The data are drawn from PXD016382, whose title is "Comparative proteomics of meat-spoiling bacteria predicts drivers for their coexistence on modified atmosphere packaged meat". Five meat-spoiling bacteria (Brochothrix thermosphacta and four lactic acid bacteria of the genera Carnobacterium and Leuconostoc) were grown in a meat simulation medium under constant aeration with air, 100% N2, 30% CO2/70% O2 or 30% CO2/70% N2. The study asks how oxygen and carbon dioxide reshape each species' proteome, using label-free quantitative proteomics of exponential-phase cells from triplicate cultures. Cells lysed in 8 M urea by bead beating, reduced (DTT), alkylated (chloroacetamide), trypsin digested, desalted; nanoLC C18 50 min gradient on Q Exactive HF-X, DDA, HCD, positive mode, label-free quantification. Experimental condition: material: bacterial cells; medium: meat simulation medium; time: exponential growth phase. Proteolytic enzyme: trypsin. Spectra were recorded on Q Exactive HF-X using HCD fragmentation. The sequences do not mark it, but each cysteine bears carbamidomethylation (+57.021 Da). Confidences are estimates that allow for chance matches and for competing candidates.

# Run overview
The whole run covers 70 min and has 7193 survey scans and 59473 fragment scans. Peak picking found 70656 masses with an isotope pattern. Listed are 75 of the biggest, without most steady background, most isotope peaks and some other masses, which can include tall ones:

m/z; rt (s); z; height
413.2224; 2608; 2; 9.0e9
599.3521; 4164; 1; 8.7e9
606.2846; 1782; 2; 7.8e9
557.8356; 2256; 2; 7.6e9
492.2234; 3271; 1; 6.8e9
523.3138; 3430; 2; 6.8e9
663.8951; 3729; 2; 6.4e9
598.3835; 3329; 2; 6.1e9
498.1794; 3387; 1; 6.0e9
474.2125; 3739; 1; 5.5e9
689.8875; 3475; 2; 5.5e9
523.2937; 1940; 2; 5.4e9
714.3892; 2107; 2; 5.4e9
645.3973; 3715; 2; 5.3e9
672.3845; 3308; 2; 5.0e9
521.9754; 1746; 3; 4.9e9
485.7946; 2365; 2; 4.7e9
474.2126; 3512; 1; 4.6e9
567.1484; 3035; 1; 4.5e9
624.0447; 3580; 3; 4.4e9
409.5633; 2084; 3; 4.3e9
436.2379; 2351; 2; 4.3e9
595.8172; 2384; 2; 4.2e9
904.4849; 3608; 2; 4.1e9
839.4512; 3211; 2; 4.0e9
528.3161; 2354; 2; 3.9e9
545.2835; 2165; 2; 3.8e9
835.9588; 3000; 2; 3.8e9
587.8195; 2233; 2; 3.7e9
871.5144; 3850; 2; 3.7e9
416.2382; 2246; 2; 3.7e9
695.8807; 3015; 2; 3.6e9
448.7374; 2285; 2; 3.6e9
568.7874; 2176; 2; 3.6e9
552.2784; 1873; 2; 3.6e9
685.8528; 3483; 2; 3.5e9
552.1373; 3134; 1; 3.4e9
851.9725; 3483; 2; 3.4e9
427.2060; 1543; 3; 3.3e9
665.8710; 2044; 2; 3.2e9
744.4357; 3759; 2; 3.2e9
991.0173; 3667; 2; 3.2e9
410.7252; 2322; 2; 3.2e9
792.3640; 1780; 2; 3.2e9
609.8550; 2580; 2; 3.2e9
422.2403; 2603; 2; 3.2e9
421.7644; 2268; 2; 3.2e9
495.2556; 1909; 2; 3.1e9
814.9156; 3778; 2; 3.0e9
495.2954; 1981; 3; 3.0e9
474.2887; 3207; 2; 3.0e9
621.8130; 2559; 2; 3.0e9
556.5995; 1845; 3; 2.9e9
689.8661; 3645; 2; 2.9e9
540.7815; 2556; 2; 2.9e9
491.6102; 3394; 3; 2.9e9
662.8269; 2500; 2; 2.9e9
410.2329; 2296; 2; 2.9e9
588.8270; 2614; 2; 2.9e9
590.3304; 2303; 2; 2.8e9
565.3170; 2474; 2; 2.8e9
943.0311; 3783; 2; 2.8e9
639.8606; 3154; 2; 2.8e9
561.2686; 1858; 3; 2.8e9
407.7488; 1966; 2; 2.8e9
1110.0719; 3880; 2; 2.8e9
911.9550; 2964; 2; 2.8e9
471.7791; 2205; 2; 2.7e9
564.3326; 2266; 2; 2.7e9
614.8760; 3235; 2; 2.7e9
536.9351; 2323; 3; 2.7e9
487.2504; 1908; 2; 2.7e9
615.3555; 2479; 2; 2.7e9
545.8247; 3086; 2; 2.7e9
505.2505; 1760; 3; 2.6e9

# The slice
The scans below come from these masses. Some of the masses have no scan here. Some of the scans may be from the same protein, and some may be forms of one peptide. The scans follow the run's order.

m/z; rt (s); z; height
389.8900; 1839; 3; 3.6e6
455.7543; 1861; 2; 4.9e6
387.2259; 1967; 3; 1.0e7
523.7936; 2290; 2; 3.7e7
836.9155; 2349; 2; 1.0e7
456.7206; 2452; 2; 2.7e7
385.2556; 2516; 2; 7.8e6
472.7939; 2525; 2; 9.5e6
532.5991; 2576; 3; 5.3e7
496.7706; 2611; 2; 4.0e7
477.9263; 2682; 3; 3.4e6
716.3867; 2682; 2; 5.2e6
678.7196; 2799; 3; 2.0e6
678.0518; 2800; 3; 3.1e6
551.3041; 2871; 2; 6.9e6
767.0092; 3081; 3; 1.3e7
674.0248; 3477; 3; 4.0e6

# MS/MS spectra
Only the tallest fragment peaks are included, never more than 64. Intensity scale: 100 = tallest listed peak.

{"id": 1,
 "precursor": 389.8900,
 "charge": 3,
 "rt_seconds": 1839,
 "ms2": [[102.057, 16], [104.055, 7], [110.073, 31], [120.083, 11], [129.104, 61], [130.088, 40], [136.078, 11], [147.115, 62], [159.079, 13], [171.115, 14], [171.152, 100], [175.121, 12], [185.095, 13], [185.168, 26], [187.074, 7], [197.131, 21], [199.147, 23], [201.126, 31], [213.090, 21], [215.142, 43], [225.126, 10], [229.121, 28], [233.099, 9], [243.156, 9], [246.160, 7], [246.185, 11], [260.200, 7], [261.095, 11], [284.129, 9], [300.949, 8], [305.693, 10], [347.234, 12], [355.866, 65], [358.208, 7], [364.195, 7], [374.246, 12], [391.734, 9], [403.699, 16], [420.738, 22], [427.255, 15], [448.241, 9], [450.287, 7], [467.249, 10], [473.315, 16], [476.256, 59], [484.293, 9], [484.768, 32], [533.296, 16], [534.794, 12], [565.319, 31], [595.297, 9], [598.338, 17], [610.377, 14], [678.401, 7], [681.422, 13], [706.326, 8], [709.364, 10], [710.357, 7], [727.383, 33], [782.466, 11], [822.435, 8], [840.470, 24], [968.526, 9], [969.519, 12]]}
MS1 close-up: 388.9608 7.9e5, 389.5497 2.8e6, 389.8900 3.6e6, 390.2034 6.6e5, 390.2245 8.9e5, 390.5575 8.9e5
Sequence: VVELENHTVK (confidence 99%)
Marked peaks:
147.115 y1
246.185 y2
347.234 y3
484.293 y4
598.338 y5
727.383 y6
364.195 y6^2
840.470 y7
420.738 y7^2
969.519 y8
534.794 y9^2
199.147 b2
129.104 y1-18
130.088 y1-17
710.357 y6-17
476.256 y8-18^2
171.152 a2
102.057 immonium E
110.073 immonium H

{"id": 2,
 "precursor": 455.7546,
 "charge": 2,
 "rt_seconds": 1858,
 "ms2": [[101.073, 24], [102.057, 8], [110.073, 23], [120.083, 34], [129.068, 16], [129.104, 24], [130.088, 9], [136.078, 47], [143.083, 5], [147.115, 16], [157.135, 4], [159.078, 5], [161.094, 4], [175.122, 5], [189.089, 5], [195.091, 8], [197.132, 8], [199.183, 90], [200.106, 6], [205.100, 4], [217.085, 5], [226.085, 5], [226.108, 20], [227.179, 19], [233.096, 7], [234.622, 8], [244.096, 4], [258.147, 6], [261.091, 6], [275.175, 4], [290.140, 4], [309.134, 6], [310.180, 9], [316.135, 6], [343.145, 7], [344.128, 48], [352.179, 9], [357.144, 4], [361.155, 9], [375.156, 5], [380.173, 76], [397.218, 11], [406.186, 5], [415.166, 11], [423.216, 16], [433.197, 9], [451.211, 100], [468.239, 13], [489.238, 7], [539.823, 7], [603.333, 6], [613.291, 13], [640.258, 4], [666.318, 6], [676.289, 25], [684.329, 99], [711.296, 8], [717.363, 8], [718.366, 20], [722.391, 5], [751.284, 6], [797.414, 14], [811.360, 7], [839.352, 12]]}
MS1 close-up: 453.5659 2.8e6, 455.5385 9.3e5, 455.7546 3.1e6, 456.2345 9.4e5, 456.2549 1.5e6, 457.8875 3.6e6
Sequence: LIASESYK (confidence 99%)
Marked peaks:
147.115 y1
310.180 y2
397.218 y3
613.291 y5
684.329 y6
797.414 y7
227.179 b2
129.104 y1-18
130.088 y1-17
666.318 y6-18
199.183 a2
375.156 ASES internal
102.057 immonium E
136.078 immonium Y

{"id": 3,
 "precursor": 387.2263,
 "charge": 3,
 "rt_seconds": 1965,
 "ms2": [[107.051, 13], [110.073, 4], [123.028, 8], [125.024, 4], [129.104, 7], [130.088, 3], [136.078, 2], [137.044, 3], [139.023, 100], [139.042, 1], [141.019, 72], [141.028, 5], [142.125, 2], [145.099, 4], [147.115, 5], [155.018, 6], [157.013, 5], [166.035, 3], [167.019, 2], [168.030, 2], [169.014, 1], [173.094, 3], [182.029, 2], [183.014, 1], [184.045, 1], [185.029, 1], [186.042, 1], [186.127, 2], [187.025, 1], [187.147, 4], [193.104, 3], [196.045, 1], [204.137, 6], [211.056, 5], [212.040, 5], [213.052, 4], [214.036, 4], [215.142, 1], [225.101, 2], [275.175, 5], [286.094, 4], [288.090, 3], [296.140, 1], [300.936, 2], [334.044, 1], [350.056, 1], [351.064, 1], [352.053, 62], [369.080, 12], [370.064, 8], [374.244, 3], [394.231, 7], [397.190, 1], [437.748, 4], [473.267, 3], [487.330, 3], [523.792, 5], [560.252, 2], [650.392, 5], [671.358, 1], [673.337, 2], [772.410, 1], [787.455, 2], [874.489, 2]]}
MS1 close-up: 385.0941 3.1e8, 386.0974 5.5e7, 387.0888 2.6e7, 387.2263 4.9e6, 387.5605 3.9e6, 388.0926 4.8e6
Sequence: ITASHYIVAGK (confidence 90%)
Marked peaks:
147.115 y1
204.137 y2
275.175 y3
374.244 y4
487.330 y5
650.392 y6
787.455 y7
394.231 y7^2
874.489 y8
437.748 y8^2
473.267 y9^2
523.792 y10^2
215.142 b2
673.337 b6
129.104 y1-18
130.088 y1-17
186.127 y2-18
187.147 a2
110.073 immonium H
136.078 immonium Y

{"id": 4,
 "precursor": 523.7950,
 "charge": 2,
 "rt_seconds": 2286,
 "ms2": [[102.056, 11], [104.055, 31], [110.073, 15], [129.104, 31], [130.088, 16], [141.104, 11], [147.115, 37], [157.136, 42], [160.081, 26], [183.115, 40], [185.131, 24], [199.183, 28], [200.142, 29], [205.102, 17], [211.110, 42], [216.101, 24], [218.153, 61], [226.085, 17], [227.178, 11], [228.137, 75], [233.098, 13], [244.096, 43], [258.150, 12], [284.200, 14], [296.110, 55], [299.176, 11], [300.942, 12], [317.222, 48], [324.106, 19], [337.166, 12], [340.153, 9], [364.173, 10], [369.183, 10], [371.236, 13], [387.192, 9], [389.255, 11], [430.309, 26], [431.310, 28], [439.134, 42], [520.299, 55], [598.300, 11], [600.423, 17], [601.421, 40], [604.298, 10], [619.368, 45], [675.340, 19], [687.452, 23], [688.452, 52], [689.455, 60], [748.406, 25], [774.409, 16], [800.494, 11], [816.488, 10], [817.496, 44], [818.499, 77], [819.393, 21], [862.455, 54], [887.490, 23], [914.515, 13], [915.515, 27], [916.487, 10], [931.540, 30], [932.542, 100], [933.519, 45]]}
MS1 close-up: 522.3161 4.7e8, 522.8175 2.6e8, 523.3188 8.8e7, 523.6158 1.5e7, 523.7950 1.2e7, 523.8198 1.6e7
Sequence: LANEVMITR (confidence 99%)
Marked peaks:
389.255 y3
520.299 y4
619.368 y5
748.406 y6
862.455 y7
185.131 b2
299.176 b3
157.136 a2
102.056 immonium E
104.055 immonium M
Likely also present: MTAQHILVADEAAAK, 3+, precursor 523.62. Ions: y1 147.115, y2 218.153, b2 233.098, y6 604.298, y7 675.340, y8 774.409, y9 887.490

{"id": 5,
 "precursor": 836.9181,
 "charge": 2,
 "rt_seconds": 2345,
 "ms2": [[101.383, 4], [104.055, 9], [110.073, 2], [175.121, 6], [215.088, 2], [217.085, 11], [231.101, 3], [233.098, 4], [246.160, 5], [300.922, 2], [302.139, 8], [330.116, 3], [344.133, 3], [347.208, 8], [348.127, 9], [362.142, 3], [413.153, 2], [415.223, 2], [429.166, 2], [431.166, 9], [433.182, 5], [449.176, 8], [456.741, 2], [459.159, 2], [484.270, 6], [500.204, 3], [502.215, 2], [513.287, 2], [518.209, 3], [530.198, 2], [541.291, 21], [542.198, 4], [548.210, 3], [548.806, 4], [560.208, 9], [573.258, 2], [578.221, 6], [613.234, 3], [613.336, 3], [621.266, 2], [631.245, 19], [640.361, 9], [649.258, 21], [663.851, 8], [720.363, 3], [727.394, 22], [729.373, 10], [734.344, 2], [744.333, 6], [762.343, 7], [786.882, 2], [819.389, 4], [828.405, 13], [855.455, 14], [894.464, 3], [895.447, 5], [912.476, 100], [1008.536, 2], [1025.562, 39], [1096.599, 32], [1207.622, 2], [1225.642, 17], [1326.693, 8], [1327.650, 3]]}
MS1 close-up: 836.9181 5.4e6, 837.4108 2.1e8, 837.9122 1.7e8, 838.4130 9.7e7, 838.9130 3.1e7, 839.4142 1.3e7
Sequence: HGDINQSELNYLNR (confidence 60%)
Marked peaks:
175.121 y1
828.405 precursor-17^2
110.073 immonium H

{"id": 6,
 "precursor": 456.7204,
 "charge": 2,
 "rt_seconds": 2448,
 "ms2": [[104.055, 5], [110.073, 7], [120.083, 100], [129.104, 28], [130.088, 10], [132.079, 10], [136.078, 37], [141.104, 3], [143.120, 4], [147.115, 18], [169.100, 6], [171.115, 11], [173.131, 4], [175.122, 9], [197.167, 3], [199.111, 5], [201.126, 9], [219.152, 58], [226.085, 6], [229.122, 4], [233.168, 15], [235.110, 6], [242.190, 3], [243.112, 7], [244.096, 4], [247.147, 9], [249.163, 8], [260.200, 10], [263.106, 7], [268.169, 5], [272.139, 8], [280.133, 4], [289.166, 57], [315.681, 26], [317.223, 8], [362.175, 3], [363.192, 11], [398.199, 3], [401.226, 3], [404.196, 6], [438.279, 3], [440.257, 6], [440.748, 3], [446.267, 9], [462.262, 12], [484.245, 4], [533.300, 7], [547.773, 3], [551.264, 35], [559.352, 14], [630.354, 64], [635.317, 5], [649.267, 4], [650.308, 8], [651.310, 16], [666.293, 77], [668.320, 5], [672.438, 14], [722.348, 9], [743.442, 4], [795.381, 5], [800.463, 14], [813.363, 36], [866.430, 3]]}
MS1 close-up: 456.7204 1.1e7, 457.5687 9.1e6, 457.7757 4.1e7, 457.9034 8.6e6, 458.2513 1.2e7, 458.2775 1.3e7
Sequence: VFDFDNR (confidence 99%)
Marked peaks:
175.122 y1
289.166 y2
404.196 y3
551.264 y4
666.293 y5
813.363 y6
247.147 b2
362.175 b3
272.139 y2-17
649.267 y5-17
219.152 a2
235.110 FD-28 internal
263.106 FD internal
120.083 immonium F
Likely also present: LGLPAVSEK, 2+, precursor 457.28. Ions: y1 147.115, b2 171.115, y3 363.192, y4 462.262, y5 533.300, y6 630.354, y7 743.442, y8 800.463

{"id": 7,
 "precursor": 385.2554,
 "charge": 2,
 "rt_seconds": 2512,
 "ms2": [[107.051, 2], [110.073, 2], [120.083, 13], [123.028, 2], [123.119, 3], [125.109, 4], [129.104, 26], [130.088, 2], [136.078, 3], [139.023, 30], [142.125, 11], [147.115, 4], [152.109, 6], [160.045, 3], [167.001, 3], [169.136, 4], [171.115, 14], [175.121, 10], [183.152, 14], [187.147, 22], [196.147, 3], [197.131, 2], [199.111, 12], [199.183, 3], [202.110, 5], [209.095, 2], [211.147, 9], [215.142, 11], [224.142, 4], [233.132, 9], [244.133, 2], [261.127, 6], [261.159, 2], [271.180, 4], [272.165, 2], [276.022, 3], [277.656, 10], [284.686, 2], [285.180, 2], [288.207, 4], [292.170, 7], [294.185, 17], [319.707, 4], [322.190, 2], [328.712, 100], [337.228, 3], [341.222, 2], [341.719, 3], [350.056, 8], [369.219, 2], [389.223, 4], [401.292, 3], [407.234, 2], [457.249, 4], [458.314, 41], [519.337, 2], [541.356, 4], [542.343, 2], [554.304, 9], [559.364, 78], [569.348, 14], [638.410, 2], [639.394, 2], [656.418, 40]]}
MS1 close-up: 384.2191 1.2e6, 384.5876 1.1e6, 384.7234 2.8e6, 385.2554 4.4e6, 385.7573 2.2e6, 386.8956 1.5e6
Sequence: LPTGILR (confidence 99%)
Marked peaks:
175.121 y1
288.207 y2
401.292 y3
458.314 y4
559.364 y5
656.418 y6
328.712 y6^2
211.147 b2
369.219 b4
271.180 y2-17
541.356 y5-18
542.343 y5-17
638.410 y6-18
639.394 y6-17
319.707 y6-18^2
294.185 b3-18
183.152 a2
341.222 a4
171.115 GI internal
199.111 PT internal
272.165 TGI internal

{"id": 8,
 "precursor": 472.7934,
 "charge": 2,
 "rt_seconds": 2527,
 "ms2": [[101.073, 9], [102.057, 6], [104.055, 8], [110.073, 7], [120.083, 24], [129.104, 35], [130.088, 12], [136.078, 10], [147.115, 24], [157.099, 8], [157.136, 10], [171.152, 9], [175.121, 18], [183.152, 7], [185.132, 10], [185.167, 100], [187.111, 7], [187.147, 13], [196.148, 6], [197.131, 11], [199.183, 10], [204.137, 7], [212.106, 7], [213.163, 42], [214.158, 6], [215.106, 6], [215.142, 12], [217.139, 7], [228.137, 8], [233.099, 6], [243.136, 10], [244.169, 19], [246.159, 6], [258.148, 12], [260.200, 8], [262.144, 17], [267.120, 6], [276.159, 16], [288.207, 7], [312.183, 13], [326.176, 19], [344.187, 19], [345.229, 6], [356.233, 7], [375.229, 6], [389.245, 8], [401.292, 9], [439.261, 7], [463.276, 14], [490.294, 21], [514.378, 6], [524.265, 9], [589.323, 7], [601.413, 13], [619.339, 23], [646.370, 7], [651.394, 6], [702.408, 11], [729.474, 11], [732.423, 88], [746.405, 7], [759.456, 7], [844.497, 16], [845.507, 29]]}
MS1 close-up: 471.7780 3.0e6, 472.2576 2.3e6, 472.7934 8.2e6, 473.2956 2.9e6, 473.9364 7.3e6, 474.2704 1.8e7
Sequence: VLLETIEK (confidence 99%)
Marked peaks:
147.115 y1
276.159 y2
389.245 y3
490.294 y4
619.339 y5
732.423 y6
845.507 y7
213.163 b2
129.104 y1-18
130.088 y1-17
258.148 y2-18
185.167 a2
187.147 TI-28 internal
197.131 TI-18 internal
215.142 TI internal
243.136 LE internal
326.176 LET-18 internal
344.187 LET internal
102.057 immonium E

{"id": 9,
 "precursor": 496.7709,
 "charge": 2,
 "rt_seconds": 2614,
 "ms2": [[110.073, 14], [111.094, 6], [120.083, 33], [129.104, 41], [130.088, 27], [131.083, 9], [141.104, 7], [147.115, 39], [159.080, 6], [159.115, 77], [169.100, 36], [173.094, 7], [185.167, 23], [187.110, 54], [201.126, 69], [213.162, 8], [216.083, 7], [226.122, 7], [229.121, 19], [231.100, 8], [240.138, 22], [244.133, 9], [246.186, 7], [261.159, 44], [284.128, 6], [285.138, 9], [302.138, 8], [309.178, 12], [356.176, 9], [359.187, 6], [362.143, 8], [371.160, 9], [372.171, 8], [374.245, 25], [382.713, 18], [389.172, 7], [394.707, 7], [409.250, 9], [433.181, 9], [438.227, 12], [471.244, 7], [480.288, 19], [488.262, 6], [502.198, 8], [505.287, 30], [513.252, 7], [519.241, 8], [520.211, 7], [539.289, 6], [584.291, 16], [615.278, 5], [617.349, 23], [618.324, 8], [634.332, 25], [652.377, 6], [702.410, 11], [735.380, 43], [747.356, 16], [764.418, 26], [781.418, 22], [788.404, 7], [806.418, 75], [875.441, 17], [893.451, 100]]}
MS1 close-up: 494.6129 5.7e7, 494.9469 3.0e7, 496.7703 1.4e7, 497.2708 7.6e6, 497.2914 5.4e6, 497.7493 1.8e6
Sequence: DLFHAYVK (confidence 99%)
Marked peaks:
147.115 y1
246.186 y2
409.250 y3
480.288 y4
617.349 y5
309.178 y5^2
764.418 y6
382.713 y6^2
229.121 b2
513.252 b4
584.291 b5
747.356 b6
129.104 y1-18
130.088 y1-17
201.126 a2
488.262 precursor-17^2
356.176 FHA internal
372.171 HAY internal
471.244 HAYV internal
519.241 FHAY internal
110.073 immonium H
120.083 immonium F

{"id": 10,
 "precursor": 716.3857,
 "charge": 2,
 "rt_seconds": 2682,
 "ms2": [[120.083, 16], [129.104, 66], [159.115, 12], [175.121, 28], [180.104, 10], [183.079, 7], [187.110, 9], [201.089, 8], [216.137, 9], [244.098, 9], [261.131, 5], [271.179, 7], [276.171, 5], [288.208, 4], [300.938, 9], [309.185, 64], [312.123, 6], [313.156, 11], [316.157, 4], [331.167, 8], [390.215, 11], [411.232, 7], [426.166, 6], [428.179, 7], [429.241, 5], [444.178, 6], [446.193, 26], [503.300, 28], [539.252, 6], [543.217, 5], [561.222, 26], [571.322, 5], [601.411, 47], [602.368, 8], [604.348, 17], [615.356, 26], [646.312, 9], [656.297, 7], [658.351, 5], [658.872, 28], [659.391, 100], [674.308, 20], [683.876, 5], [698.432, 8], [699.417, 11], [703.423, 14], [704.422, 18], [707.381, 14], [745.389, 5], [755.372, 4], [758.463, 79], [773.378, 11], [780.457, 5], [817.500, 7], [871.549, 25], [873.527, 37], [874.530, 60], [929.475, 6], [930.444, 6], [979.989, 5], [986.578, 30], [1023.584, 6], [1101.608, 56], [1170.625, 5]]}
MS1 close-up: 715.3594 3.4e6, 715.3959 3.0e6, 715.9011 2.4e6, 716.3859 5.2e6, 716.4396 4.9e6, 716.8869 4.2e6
Sequence: DSKDDIVGVLNTR (confidence 99%)
Marked peaks:
175.121 y1
276.171 y2
390.215 y3
503.300 y4
602.368 y5
659.391 y6
758.463 y7
871.549 y8
986.578 y9
1101.608 y10
615.356 y11^2
658.872 y12^2
331.167 b3
446.193 b4
561.222 b5
674.308 b6
773.378 b7
929.475 b9
313.156 b3-18
428.179 b4-18
543.217 b5-18
656.297 b6-18
755.372 b7-18
646.312 a6
707.381 precursor-18^2
216.137 SK internal

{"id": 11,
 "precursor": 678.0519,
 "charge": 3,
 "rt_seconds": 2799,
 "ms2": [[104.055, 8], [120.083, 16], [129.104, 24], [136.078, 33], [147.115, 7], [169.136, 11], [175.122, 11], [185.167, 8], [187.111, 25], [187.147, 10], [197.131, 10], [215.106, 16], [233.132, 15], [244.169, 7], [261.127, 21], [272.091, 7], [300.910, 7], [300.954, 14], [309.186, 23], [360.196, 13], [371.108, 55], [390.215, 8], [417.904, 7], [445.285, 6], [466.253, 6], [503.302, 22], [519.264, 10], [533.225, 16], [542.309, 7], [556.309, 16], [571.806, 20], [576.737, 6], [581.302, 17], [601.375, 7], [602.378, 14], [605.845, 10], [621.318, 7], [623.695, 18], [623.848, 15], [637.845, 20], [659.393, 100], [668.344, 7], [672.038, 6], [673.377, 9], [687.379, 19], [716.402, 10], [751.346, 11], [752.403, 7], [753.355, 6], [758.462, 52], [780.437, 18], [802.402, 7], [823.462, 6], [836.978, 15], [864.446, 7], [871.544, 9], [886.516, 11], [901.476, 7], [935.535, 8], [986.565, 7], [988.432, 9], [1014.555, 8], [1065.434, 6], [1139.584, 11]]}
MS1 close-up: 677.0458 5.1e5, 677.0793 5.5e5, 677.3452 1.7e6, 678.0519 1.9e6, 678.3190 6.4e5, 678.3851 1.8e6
Relative to scan 10, the neutral mass is about 600.38 Da heavier. Shared peaks include scan 10's y1, y3, y4, y6, y7 and y8.
Sequence: YPVIKDSKDDIVGVLNTR (confidence 99%)
Marked peaks:
175.122 y1
390.215 y3
503.302 y4
659.393 y6
758.462 y7
871.544 y8
780.437 y14^2
836.978 y15^2
886.516 y16^2
623.695 y17^3
261.127 b2
360.196 b3
601.375 b5
716.402 b6
581.302 b10^2
637.845 b11^2
687.379 b12^2
233.132 a2
169.136 PV-28 internal
197.131 PV internal
136.078 immonium Y

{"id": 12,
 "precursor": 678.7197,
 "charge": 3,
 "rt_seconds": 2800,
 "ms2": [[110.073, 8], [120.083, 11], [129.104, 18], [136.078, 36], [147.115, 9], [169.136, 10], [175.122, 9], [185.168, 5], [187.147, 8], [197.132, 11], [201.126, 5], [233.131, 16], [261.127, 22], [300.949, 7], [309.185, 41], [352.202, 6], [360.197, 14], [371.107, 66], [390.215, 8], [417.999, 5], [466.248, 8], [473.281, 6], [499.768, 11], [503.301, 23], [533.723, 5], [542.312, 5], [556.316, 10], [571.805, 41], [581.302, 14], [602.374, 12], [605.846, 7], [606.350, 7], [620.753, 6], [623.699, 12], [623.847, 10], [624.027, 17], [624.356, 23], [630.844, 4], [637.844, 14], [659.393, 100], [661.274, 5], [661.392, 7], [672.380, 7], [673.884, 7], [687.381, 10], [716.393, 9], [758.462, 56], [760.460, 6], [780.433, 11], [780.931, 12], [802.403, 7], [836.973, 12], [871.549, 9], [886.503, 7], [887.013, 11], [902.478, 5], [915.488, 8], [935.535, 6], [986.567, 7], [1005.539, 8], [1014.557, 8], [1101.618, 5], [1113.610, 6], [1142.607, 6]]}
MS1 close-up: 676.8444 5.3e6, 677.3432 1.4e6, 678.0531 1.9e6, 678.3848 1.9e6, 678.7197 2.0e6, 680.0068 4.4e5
Sequence: YPVIKDSKDDIVGVLNTR picked at isotope +2 (confidence 99%)
Marked peaks:
175.122 y1
390.215 y3
503.301 y4
602.374 y5
659.393 y6
758.462 y7
871.549 y8
986.567 y9
780.433 y14^2
836.973 y15^2
886.503 y16^2
623.699 y17^3
261.127 b2
360.197 b3
473.281 b4
581.302 b10^2
637.844 b11^2
687.381 b12^2
606.350 y11-18^2
233.131 a2
672.380 precursor-17^3
169.136 PV-28 internal
197.132 PV internal
136.078 immonium Y
780.931 y14^2 iso1
887.013 y16^2 iso1

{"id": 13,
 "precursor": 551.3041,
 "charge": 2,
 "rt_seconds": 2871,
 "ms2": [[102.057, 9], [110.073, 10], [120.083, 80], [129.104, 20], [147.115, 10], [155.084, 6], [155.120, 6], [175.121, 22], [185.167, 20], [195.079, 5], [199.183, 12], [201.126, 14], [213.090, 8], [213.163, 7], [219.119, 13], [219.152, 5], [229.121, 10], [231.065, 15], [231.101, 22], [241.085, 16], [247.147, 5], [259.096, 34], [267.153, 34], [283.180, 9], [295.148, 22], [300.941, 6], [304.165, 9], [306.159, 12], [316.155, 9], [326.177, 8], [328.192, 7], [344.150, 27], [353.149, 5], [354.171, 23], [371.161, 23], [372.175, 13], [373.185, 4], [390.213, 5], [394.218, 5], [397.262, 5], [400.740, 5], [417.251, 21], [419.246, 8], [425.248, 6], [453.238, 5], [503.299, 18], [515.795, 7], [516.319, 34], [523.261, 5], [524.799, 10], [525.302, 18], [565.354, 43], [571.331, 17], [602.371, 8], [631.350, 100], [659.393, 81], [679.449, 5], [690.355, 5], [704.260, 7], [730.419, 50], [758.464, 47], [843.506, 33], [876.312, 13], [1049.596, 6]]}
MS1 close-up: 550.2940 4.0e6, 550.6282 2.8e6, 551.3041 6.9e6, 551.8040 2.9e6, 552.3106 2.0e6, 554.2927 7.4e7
Against scan 10, this peptide measures about 330.16 Da lighter. Shared peaks include that scan's y1, y3, y4, y5, y6 and y7. Moved by the same mass: that scan's b5 to 231.065 (b2 here), b6 to 344.150 (b3 here).
Sequence: DDIVGVLNTR (confidence 98%)
Marked peaks:
175.121 y1
390.213 y3
503.299 y4
602.371 y5
659.393 y6
758.464 y7
231.065 b2
344.150 b3
373.185 y3-17
316.155 a3
328.192 DIV internal
Likely also present: EELVDVIER, 2+, precursor 551.29. Ions: b2 259.096, y2 304.165, y3 417.251, y4 516.319, y5 631.350, y6 730.419, y7 843.506

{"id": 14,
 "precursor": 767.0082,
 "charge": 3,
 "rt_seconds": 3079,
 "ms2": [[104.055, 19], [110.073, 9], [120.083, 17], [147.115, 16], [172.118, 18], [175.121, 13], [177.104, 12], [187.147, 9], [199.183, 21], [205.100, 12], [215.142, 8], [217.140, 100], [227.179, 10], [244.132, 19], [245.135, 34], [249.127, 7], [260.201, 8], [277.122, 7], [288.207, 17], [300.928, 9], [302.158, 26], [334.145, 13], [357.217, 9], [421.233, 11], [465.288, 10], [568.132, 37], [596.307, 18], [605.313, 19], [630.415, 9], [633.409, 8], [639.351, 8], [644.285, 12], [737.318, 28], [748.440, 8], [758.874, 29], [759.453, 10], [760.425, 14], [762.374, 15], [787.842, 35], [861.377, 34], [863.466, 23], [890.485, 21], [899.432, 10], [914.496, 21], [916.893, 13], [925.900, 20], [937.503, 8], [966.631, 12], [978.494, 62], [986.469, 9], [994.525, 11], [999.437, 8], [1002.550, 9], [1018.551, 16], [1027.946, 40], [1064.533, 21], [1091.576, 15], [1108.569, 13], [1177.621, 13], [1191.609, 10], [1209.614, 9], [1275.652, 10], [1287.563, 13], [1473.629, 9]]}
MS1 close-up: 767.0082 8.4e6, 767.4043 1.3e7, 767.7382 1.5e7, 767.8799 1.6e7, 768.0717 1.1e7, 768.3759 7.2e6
Sequence: MLGFEFTGEGDESHSEEELR (confidence 99%)
Marked peaks:
175.121 y1
288.207 y2
762.374 y6
899.432 y7
986.469 y8
1287.563 y11
644.285 y11^2
1473.629 y13
737.318 y13^2
787.842 y14^2
861.377 y15^2
925.900 y16^2
999.437 y17^2
1027.946 y18^2
245.135 b2
302.158 b3
916.893 y16-18^2
217.140 a2
177.104 GF-28 internal
205.100 GF internal
249.127 FT internal
277.122 FE internal
334.145 GFE internal
104.055 immonium M
110.073 immonium H
120.083 immonium F
Likely also present: TAAILGGPWAAQSYK, 2+, precursor 767.42. Ions: y1 147.115, b3 244.132, b4 357.217, y10 1064.533, y11 1177.621

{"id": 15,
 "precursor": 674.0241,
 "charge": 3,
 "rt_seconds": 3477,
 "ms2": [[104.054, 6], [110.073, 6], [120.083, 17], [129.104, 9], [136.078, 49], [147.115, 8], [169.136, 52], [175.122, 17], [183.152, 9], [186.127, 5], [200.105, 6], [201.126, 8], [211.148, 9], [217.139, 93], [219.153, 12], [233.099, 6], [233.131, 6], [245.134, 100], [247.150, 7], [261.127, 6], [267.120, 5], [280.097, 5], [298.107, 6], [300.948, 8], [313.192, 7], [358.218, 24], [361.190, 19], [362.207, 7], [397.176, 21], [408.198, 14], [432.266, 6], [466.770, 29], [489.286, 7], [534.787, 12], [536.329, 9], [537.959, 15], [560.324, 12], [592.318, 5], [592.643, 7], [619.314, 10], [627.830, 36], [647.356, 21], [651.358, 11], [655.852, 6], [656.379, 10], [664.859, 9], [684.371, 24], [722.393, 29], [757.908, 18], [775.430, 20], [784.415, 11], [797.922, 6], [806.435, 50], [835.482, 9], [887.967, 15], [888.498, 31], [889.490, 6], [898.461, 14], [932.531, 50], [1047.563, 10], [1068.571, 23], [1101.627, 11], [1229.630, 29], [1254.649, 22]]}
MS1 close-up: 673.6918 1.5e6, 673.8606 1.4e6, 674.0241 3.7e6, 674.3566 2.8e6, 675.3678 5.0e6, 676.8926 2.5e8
Sequence: LMYPFIWGLNHSAGAVSR picked at isotope +1 (confidence 99%)
Marked peaks:
175.122 y1
432.266 y4
489.286 y5
560.324 y6
647.356 y7
784.415 y8
898.461 y9
1068.571 y11
534.787 y11^2
1254.649 y12
627.830 y12^2
684.371 y13^2
757.908 y14^2
806.435 y15^2
537.959 y15^3
887.967 y16^2
592.318 y16^3
245.134 b2
408.198 b3
619.314 y12-17^2
797.922 y15-17^2
217.139 a2
200.105 AGA internal
233.131 YP-28 internal
261.127 YP internal
358.218 PFI internal
104.054 immonium M
110.073 immonium H
120.083 immonium F
136.078 immonium Y

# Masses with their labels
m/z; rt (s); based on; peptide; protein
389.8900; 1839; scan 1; VVELENHTVK; HlyC/CorC family transporter (A0A5F0N2G5)
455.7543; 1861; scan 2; LIASESYK; HlyC/CorC family transporter (A0A5F0N2G5)
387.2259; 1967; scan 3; ITASHYIVAGK; HlyC/CorC family transporter (A0A5F0N2G5)
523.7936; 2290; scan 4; LANEVMITR; HlyC/CorC family transporter (A0A5F0N2G5)
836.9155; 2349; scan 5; HGDINQSELNYLNR (uncertain); HlyC/CorC family transporter (A0A5F0N2G5), if the peptide is right
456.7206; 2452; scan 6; VFDFDNR; HlyC/CorC family transporter (A0A5F0N2G5)
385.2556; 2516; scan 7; LPTGILR; Sodium/hydrogen exchanger family protein (A0A5F0MFK5)
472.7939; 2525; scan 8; VLLETIEK; HlyC/CorC family transporter (A0A5F0N2G5)
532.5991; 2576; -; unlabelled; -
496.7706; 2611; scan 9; DLFHAYVK; HlyC/CorC family transporter (A0A5F0N2G5)
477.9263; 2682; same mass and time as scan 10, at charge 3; DSKDDIVGVLNTR; HlyC/CorC family transporter (A0A5F0N2G5)
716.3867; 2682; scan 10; DSKDDIVGVLNTR; HlyC/CorC family transporter (A0A5F0N2G5)
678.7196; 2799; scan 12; YPVIKDSKDDIVGVLNTR picked at isotope +2; HlyC/CorC family transporter (A0A5F0N2G5)
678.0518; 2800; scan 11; YPVIKDSKDDIVGVLNTR; HlyC/CorC family transporter (A0A5F0N2G5)
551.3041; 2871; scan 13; DDIVGVLNTR; HlyC/CorC family transporter (A0A5F0N2G5)
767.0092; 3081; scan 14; MLGFEFTGEGDESHSEEELR; HlyC/CorC family transporter (A0A5F0N2G5)
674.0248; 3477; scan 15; LMYPFIWGLNHSAGAVSR picked at isotope +1; HlyC/CorC family transporter (A0A5F0N2G5)

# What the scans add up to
- Scans 1, 2, 3, 4, 6, 8, 9, 10, 11, 12, 13, 14 and 15: 12 peptides of HlyC/CorC family transporter (CKN69_04775, A0A5F0N2G5). These scans cover residues 149-194, 209-224, 251-276, 357-375 and 416-425 of its 436 residues. Scan 5 may belong here too.